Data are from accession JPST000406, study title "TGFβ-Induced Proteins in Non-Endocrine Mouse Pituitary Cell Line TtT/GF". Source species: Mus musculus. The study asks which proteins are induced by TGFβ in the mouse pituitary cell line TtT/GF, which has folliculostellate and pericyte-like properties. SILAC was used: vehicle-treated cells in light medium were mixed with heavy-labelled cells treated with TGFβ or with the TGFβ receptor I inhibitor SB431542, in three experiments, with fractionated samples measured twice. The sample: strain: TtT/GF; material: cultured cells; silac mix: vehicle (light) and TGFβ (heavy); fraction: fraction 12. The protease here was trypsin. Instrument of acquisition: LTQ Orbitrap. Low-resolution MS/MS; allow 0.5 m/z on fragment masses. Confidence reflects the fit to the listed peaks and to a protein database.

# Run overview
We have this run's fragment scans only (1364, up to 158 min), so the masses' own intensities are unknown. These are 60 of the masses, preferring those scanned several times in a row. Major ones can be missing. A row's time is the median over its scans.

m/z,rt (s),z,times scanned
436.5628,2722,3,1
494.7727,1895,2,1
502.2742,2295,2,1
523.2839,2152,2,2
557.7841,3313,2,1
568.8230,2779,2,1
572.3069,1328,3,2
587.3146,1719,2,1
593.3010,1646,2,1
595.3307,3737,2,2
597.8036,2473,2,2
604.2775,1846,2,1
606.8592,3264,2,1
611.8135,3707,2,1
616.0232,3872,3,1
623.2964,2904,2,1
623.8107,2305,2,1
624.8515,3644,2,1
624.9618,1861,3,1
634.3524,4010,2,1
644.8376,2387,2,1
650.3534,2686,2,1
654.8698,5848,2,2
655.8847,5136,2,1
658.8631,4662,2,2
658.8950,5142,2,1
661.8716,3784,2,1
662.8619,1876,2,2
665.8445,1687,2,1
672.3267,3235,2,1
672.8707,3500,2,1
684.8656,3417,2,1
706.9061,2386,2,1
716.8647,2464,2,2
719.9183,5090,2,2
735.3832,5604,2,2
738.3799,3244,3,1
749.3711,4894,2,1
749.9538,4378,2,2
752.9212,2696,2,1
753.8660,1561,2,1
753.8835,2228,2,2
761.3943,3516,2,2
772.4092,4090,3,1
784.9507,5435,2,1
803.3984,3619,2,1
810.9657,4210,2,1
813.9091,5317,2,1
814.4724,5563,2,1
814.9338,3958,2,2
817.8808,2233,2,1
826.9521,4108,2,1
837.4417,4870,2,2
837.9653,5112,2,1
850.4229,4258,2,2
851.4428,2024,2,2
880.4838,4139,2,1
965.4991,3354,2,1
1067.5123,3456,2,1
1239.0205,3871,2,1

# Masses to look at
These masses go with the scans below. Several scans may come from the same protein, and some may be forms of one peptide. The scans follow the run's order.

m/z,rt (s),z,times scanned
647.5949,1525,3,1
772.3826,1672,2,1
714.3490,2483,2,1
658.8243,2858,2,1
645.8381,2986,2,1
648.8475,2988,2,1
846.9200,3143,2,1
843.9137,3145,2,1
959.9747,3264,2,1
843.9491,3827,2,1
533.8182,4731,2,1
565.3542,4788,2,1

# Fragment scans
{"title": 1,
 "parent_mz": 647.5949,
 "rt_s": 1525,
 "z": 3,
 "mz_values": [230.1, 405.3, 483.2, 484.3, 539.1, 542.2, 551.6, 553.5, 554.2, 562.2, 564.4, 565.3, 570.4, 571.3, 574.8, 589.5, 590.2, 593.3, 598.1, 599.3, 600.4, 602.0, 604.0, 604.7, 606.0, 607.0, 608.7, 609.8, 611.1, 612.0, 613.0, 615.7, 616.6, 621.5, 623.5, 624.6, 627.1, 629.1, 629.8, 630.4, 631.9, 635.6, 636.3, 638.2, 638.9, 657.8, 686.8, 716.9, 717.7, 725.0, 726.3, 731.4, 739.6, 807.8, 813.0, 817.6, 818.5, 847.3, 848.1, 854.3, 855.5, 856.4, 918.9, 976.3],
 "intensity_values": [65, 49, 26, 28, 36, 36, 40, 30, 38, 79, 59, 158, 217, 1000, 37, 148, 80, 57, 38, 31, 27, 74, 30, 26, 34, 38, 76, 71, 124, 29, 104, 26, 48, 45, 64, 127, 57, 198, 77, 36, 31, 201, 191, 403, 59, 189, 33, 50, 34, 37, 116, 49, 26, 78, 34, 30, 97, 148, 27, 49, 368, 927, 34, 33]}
Annotation:
484.3  y4
571.3  y5 +S
731.4  y6 +C[Carbamidomethyl]
818.5  y7 +S
483.2  y8²⁺ +F
657.8  y11²⁺ +PDH
726.3  y12²⁺ +H
807.8  y13²⁺ +Y
856.4  y14²⁺ +P
230.1  b2 +ND
976.3  b8
Sequence: NDPYHPDHFSC[Carbamidomethyl]SNC[Carbamidomethyl]GK[Label:13C(6)] (firm, 99%)
From: LIM and senescent cell antigen-like-containing domain protein 2 (Lims2, Q91XD2)

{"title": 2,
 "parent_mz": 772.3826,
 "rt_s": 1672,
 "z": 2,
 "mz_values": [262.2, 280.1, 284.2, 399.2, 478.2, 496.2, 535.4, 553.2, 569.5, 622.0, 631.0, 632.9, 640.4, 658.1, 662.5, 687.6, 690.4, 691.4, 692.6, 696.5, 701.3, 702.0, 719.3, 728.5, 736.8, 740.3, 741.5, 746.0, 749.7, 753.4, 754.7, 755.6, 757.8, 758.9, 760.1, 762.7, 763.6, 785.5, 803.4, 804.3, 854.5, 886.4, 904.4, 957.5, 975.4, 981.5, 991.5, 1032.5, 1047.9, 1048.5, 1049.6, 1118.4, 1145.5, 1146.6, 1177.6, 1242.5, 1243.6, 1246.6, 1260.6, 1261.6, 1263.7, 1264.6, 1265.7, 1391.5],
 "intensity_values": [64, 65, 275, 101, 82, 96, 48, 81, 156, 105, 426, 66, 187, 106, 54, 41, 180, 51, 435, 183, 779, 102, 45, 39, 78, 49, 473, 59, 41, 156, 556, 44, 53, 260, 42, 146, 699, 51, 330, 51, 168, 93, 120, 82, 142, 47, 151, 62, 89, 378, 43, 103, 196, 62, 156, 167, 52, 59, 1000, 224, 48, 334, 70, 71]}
Annotation:
284.2  y2 +MK[Label:13C(6)]
399.2  y3 +D
569.5  y5 +GL
640.4  y6 +A
741.5  y7 +T
854.5  y8 +I
991.5  y9 +H
1048.5  y10 +G
1177.6  y11 +E
1264.6  y12 +S
632.9  y12²⁺
701.3  y13²⁺ +H
736.8  y14²⁺ +A
280.1  b3 +AAH
496.2  b5 +SE
553.2  b6 +G
690.4  b7 +H
803.4  b8 +I
904.4  b9 +T
975.4  b10 +A
1032.5  b11 +G
1145.5  b12 +L
1260.6  b13 +D
631.0  b13²⁺
1391.5  b14 +M
696.5  b14²⁺
1246.6  y12-H2O
262.2  b3-H2O
478.2  b5-H2O
785.5  b8-H2O
886.4  b9-H2O
957.5  b10-H2O
1242.5  b13-H2O
763.6  precursor-H2O²⁺
691.4  b7 isotope
804.3  b8 isotope
1049.6  y10 isotope
1146.6  b12 isotope
1243.6  b13-H2O isotope
1261.6  b13 isotope
1265.7  y12 isotope
Sequence: AAHSEGHITAGLDMK[Label:13C(6)] (firm, 99%)
From: T-complex protein 1 subunit beta (Cct2, P80314)

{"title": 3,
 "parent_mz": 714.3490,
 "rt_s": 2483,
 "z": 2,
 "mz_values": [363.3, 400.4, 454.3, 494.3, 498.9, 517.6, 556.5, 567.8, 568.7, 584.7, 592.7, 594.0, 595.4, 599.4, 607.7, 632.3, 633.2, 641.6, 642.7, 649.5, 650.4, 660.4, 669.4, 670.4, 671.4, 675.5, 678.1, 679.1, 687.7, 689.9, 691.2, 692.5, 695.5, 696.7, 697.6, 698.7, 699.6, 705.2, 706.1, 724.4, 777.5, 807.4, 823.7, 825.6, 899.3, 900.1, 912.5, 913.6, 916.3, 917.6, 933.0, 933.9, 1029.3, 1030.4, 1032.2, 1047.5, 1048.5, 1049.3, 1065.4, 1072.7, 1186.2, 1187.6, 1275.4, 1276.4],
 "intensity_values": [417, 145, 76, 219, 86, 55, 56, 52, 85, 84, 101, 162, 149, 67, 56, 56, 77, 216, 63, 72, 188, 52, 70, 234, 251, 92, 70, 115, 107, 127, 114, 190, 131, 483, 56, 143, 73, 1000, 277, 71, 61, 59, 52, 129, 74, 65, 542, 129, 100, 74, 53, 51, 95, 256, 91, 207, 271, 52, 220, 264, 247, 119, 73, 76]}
Annotation:
363.3  y3 +PIK[Label:13C(6)]
494.3  y4 +M
595.4  y5 +T
724.4  y6 +E
825.6  y7 +T
912.5  y8 +S
1072.7  y9 +C[Carbamidomethyl]
594.0  y10²⁺ +N
650.4  y11²⁺ +L
679.1  y12²⁺ +G
1065.4  b10
807.4  y7-H2O
916.3  b9-H2O
1047.5  b10-H2O
1048.5  b10-NH3
705.2  precursor-H2O²⁺
913.6  y8 isotope
1049.3  b10-NH3 isotope
Sequence: AGLNC[Carbamidomethyl]STETMPIK[Label:13C(6)] (firm, 99%)
From: Eukaryotic translation initiation factor 2 subunit 1 (Eif2s1, Q6ZWX6)

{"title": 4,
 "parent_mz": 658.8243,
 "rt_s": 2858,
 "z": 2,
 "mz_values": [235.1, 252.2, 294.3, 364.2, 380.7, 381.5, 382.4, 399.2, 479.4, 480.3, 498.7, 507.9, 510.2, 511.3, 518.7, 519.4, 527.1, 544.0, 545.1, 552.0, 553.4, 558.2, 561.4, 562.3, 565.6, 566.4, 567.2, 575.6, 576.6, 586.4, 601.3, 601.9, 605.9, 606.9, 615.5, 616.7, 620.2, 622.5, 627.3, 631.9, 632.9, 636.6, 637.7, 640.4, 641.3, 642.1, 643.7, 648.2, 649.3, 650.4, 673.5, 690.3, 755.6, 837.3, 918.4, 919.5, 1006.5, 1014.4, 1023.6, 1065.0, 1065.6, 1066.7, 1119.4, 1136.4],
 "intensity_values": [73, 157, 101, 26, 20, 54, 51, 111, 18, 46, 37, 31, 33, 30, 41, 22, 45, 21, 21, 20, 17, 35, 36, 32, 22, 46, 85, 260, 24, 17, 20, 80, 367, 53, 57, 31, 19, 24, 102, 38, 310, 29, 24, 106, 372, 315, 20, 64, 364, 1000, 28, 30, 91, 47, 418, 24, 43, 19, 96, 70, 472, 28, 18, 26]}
Annotation:
294.3  y2 +IR[Label:13C(6)]
480.3  y4 +GE
627.3  y5 +F
755.6  y6 +Q
918.4  y7 +Y
1065.6  y8 +F
601.9  y9²⁺ +H
252.2  b2 +NH
399.2  b3 +F
690.3  b5 +YQ
837.3  b6 +F
1023.6  b8 +GE
235.1  b2-NH3
545.1  b4-NH3
673.5  b5-NH3
1006.5  b8-NH3
919.5  y7 isotope
1066.7  y8 isotope
Sequence: NHFYQFGEIR[Label:13C(6)] (firm, 99%)
From: Pre-mRNA-splicing factor RBM22 (Rbm22, Q8BHS3)

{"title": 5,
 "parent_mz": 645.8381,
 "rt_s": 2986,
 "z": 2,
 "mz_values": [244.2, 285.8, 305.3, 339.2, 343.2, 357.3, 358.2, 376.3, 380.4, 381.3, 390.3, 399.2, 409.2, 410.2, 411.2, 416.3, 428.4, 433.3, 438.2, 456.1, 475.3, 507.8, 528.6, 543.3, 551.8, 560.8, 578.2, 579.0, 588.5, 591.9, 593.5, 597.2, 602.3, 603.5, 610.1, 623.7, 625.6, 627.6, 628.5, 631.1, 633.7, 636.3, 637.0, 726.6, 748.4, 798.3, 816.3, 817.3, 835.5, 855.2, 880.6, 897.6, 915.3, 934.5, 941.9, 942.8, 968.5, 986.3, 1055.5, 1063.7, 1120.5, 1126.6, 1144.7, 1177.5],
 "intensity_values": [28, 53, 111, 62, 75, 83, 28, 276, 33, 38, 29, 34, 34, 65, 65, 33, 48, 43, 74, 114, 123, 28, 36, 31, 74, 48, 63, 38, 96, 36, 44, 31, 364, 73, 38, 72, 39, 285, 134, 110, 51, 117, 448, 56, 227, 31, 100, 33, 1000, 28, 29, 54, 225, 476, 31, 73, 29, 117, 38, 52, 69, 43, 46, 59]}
Annotation:
305.3  y3 +GTK
376.3  y4 +A
475.3  y5 +V
588.5  y6 +L
748.4  y7 +C[Carbamidomethyl]
835.5  y8 +S
934.5  y9 +V
1063.7  y10 +E
1120.5  y11 +G
560.8  y11²⁺
1177.5  y12 +G
357.3  b4
456.1  b5 +V
543.3  b6 +S
816.3  b8 +C[Carbamidomethyl]L
915.3  b9 +V
986.3  b10 +A
1144.7  b12 +GT
339.2  b4-H2O
438.2  b5-H2O
798.3  b8-H2O
968.5  b10-H2O
1126.6  b12-H2O
428.4  a5
637.0  precursor-H2O²⁺
Sequence: LGGEVSC[Carbamidomethyl]LVAGTK (firm, 99%)
From: Electron transfer flavoprotein subunit alpha, mitochondrial (Etfa, Q99LC5)

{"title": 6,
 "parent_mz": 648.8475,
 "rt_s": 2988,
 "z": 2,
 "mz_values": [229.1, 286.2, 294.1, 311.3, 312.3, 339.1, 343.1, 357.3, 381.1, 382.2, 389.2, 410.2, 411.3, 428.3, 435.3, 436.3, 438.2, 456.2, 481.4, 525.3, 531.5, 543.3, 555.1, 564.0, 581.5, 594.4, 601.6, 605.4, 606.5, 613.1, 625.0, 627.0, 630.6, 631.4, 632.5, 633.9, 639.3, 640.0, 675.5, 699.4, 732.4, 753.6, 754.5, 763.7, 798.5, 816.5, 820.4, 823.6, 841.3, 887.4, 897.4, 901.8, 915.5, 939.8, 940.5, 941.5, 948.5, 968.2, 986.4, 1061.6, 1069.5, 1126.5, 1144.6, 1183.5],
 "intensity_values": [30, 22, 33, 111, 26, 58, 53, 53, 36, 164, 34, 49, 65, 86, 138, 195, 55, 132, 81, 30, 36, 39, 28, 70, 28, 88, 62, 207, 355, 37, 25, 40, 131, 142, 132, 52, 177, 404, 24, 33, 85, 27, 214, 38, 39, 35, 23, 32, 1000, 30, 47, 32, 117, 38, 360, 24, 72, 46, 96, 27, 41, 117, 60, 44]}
Relative to scan 5, this peptide measures about 6.02 Da heavier. Recurring here: that scan's b4, b5, b6, b8, b9, b10 and b12. Moved by the same mass: that scan's y3 to 311.3, y4 to 382.2, y5 to 481.4, y6 to 594.4, y7 to 754.5.
Annotation:
311.3  y3 +GTK[Label:13C(6)]
382.2  y4 +A
481.4  y5 +V
594.4  y6 +L
754.5  y7 +C[Carbamidomethyl]
841.3  y8 +S
940.5  y9 +V
1069.5  y10 +E
1126.5  y11 +G
1183.5  y12 +G
357.3  b4
456.2  b5 +V
543.3  b6 +S
816.5  b8 +C[Carbamidomethyl]L
915.5  b9 +V
986.4  b10 +A
1144.6  b12 +GT
438.2  b5-H2O
525.3  b6-H2O
798.5  b8-H2O
897.4  b9-H2O
428.3  a5
640.0  precursor-H2O²⁺
941.5  y9 isotope
Sequence: LGGEVSC[Carbamidomethyl]LVAGTK[Label:13C(6)] (firm, 99%)
From: Electron transfer flavoprotein subunit alpha, mitochondrial (Etfa, Q99LC5)

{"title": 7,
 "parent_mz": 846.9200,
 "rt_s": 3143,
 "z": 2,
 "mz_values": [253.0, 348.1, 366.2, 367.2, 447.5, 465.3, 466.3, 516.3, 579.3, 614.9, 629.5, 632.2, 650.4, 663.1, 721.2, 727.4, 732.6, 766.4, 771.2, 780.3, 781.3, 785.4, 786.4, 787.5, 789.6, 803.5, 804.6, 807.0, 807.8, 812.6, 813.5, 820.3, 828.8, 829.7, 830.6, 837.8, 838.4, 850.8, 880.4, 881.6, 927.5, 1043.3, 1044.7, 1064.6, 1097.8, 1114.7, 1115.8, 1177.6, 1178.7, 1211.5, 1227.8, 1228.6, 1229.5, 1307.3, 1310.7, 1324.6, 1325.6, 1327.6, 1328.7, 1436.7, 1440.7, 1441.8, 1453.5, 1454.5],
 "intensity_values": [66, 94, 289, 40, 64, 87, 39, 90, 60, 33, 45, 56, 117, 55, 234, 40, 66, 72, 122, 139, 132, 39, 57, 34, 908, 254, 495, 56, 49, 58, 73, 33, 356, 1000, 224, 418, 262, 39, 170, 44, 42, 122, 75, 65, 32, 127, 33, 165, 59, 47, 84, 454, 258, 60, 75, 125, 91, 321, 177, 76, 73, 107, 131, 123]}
Annotation:
516.3  y4
629.5  y5 +L
766.4  y6 +H
880.4  y7 +N
1114.7  y9 +AY
1228.6  y10 +N
614.9  y10²⁺
1327.6  y11 +V
1440.7  y12 +L
721.2  y12²⁺
789.6  y13²⁺ +H
253.0  b2 +DH
366.2  b3 +L
465.3  b4 +V
579.3  b5 +N
650.4  b6 +A
927.5  b8 +YN
1064.6  b9 +H
1177.6  b10 +L
1324.6  b11 +F
1211.5  y10-NH3
1310.7  y11-NH3
348.1  b3-H2O
632.2  b6-H2O
1436.7  b12-NH3
785.4  a7
837.8  precursor-H2O²⁺
367.2  b3 isotope
1115.8  y9 isotope
1178.7  b10 isotope
1229.5  y10 isotope
1325.6  b11 isotope
1328.7  y11 isotope
Sequence: DHLVNAYNHLFESK[Label:13C(6)] (firm, 99%)
From: Peptidyl-prolyl cis-trans isomerase FKBP3 (Fkbp3, Q62446)

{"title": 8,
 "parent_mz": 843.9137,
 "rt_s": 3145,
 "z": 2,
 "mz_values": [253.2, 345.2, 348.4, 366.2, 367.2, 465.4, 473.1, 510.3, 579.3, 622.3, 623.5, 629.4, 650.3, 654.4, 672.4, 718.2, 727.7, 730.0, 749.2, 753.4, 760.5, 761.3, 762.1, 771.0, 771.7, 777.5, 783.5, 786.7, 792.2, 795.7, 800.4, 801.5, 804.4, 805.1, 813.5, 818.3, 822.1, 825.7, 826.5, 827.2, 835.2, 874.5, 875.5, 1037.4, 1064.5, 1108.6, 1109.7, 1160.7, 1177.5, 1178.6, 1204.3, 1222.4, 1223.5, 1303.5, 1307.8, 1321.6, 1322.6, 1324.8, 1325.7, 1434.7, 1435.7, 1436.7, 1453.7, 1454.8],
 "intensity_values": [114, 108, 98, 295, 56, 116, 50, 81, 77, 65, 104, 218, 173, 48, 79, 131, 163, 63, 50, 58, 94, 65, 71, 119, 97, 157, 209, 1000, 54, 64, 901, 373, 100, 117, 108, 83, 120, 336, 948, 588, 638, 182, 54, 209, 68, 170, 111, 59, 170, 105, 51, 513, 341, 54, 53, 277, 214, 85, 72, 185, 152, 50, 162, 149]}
Compared with scan 7, the neutral mass is about 6.01 Da lighter. The peaks in common include scan 7's b2, b3, b4, b5, b6, b9, b10 and b11. Shifted by that mass: that scan's y4 to 510.3, y5 to 623.5, y6 to 760.5, y7 to 874.5, y9 to 1108.6.
Annotation:
510.3  y4
623.5  y5 +L
760.5  y6 +H
874.5  y7 +N
1037.4  y8 +Y
1108.6  y9 +A
1222.4  y10 +N
1321.6  y11 +V
1434.7  y12 +L
786.7  y13²⁺ +H
253.2  b2 +DH
366.2  b3 +L
465.4  b4 +V
579.3  b5 +N
650.3  b6 +A
813.5  b7 +Y
1064.5  b9 +NH
1177.5  b10 +L
1324.8  b11 +F
1453.7  b12 +E
771.0  b13²⁺ +S
345.2  y3-H2O
1303.5  y11-H2O
777.5  y13-H2O²⁺
1160.7  b10-NH3
622.3  a6
835.2  precursor-H2O²⁺
367.2  b3 isotope
875.5  y7 isotope
1109.7  y9 isotope
1178.6  b10 isotope
1223.5  y10 isotope
1322.6  y11 isotope
1325.7  b11 isotope
1454.8  b12 isotope
Sequence: DHLVNAYNHLFESK (firm, 99%)
From: Peptidyl-prolyl cis-trans isomerase FKBP3 (Fkbp3, Q62446)

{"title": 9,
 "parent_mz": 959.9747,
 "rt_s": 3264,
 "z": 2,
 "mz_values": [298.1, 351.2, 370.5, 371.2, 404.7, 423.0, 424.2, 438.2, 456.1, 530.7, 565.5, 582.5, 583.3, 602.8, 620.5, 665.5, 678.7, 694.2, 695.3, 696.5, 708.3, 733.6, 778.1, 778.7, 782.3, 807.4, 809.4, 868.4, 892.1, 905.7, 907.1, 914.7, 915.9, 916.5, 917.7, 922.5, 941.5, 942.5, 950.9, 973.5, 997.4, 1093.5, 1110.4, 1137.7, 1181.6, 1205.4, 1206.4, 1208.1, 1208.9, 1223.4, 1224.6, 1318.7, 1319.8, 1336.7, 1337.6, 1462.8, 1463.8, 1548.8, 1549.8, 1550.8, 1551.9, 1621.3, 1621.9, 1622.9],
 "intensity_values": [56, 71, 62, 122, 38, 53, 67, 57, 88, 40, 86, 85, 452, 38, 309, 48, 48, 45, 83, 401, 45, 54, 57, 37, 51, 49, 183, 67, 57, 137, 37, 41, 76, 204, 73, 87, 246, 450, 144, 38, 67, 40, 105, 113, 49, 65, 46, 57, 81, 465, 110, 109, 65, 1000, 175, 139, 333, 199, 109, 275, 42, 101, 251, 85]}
Annotation:
371.2  y3 +SMK[Label:13C(6)]
583.3  y5 +PD
696.5  y6 +L
809.4  y7 +I
922.5  y8 +L
1137.7  y10 +SQ
1208.9  y11 +A
1463.8  y14 +PSA
1550.8  y15 +S
1621.9  y16 +A
298.1  b2 +HC[Carbamidomethyl]
456.1  b4 +AS
782.3  b8
997.4  b10 +SQ
1110.4  b11 +L
1223.4  b12 +I
1336.7  b13 +L
1548.8  b15 +PD
351.2  b3-H2O
438.2  b4-H2O
1093.5  b11-NH3
1318.7  b13-H2O
950.9  precursor-H2O²⁺
1224.6  b12 isotope
1337.6  b13 isotope
1549.8  b15 isotope
1551.9  y15 isotope
1622.9  y16 isotope
Sequence: HC[Carbamidomethyl]ASPSAASQLILPDSMK[Label:13C(6)] (firm, 99%)
From: SEC24 homolog D, COPII coat complex component (Sec24d, Q6NXL1)

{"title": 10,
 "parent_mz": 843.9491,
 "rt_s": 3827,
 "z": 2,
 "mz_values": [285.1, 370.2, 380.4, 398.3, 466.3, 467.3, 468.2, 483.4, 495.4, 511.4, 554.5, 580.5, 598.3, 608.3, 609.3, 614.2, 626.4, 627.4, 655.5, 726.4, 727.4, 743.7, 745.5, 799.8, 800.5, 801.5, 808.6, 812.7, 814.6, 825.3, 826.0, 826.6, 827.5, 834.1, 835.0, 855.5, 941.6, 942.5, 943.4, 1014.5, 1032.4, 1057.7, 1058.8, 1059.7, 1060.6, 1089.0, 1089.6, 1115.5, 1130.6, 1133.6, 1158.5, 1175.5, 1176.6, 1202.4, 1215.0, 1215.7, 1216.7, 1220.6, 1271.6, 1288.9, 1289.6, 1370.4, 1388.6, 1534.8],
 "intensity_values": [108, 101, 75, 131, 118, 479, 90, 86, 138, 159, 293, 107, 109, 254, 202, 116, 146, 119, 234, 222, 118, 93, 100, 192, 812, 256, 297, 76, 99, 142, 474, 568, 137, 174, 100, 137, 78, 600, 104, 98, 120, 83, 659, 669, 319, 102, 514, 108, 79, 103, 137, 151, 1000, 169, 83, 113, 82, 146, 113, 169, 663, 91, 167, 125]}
Annotation:
467.3  y4
554.5  y5 +S
655.5  y6 +T
726.4  y7 +A
855.5  y8 +E
942.5  y9 +S
1089.6  y10 +F
1176.6  y11 +S
1289.6  y12 +L
398.3  b5
511.4  b6 +L
598.3  b7 +S
745.5  b8 +F
1032.4  b11 +SEA
1133.6  b12 +T
1220.6  b13 +S
1534.8  b16 +SVQ
1158.5  y11-H2O
1271.6  y12-H2O
1014.5  b11-H2O
1115.5  b12-H2O
370.2  a5
483.4  a6
1388.6  y13 or b15-H2O
468.2  y4 isotope
943.4  y9 isotope
Sequence: LGGAVLSFSEATSSVQK[Label:13C(6)] (firm, 99%)
From: Multifunctional protein CAD (Cad, B2RQC6)

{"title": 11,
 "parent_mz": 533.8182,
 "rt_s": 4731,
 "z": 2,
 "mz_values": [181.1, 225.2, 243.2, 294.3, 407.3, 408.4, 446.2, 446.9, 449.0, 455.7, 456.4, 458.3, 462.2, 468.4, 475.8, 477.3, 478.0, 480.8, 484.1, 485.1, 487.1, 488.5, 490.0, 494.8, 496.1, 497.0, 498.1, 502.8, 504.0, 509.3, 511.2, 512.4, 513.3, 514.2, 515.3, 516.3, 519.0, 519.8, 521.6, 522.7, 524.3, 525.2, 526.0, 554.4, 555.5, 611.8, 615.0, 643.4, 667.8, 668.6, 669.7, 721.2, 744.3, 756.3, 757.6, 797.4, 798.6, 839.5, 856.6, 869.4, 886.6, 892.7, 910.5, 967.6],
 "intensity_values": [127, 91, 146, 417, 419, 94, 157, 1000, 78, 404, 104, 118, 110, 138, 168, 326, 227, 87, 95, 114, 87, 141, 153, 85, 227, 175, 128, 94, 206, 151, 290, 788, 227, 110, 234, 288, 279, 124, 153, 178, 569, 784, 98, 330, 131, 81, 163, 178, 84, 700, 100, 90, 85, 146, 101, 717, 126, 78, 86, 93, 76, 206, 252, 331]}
Annotation:
181.1  y1 +R[Label:13C(6)]
294.3  y2 +L
407.3  y3 +L
554.4  y4 +F
668.6  y5 +N
797.4  y6 +E
910.5  y7 +L
455.7  y7²⁺
967.6  y8 +G
886.6  b8
643.4  b6-NH3
525.2  precursor-H2O²⁺
408.4  y3 isotope
555.5  y4 isotope
669.7  y5 isotope
Sequence: VGLENFLLR[Label:13C(6)] (firm, 99%)
From: Sorting nexin-4 (Snx4, Q91YJ2)

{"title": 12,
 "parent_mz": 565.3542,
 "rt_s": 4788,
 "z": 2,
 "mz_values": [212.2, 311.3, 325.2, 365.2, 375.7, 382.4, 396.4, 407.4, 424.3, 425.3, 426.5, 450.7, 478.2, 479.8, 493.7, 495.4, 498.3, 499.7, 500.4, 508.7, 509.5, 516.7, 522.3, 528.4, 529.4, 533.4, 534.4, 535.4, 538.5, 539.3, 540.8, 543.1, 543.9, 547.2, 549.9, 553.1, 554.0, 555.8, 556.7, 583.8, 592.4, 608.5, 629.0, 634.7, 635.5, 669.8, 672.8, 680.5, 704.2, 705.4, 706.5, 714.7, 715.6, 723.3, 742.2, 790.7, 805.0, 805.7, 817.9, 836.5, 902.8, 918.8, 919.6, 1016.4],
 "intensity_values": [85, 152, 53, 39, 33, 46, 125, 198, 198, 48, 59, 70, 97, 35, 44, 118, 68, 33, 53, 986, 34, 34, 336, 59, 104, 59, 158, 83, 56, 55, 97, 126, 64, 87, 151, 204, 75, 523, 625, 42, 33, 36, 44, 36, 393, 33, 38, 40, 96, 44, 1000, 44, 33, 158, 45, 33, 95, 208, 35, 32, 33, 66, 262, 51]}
Annotation:
407.4  y3 +LLR[Label:13C(6)]
522.3  y4 +D
635.5  y5 +L
706.5  y6 +A
805.7  y7 +V
919.6  y8 +N
508.7  y9²⁺ +P
325.2  b3 +LPN
424.3  b4 +V
495.4  b5 +A
608.5  b6 +L
723.3  b7 +D
836.5  b8 +L
478.2  b5-NH3
705.4  b7-H2O
396.4  a4
556.7  precursor-H2O²⁺
425.3  b4 isotope
Sequence: LPNVALDLLR[Label:13C(6)] (firm, 99%)
From: Myb-binding protein 1A (Mybbp1a, Q7TPV4)

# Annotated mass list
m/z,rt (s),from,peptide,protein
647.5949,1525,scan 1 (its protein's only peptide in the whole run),NDPYHPDHFSC[Carbamidomethyl]SNC[Carbamidomethyl]GK[Label:13C(6)],Lims2 (rests on one peptide)
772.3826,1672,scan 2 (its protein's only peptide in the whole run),AAHSEGHITAGLDMK[Label:13C(6)],Cct2 (rests on one peptide)
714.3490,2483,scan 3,AGLNC[Carbamidomethyl]STETMPIK[Label:13C(6)],Eif2s1
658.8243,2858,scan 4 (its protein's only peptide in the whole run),NHFYQFGEIR[Label:13C(6)],Rbm22 (rests on one peptide)
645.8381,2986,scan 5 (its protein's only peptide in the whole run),LGGEVSC[Carbamidomethyl]LVAGTK,Etfa (rests on one peptide)
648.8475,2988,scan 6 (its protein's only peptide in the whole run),LGGEVSC[Carbamidomethyl]LVAGTK[Label:13C(6)],Etfa (rests on one peptide)
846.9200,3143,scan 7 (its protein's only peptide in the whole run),DHLVNAYNHLFESK[Label:13C(6)],Fkbp3 (rests on one peptide)
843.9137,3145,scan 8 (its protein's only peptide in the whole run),DHLVNAYNHLFESK,Fkbp3 (rests on one peptide)
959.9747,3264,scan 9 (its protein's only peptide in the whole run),HC[Carbamidomethyl]ASPSAASQLILPDSMK[Label:13C(6)],Sec24d (rests on one peptide)
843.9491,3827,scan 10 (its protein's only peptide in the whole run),LGGAVLSFSEATSSVQK[Label:13C(6)],Cad (rests on one peptide)
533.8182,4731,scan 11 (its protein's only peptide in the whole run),VGLENFLLR[Label:13C(6)],Snx4 (rests on one peptide)
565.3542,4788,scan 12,LPNVALDLLR[Label:13C(6)],Mybbp1a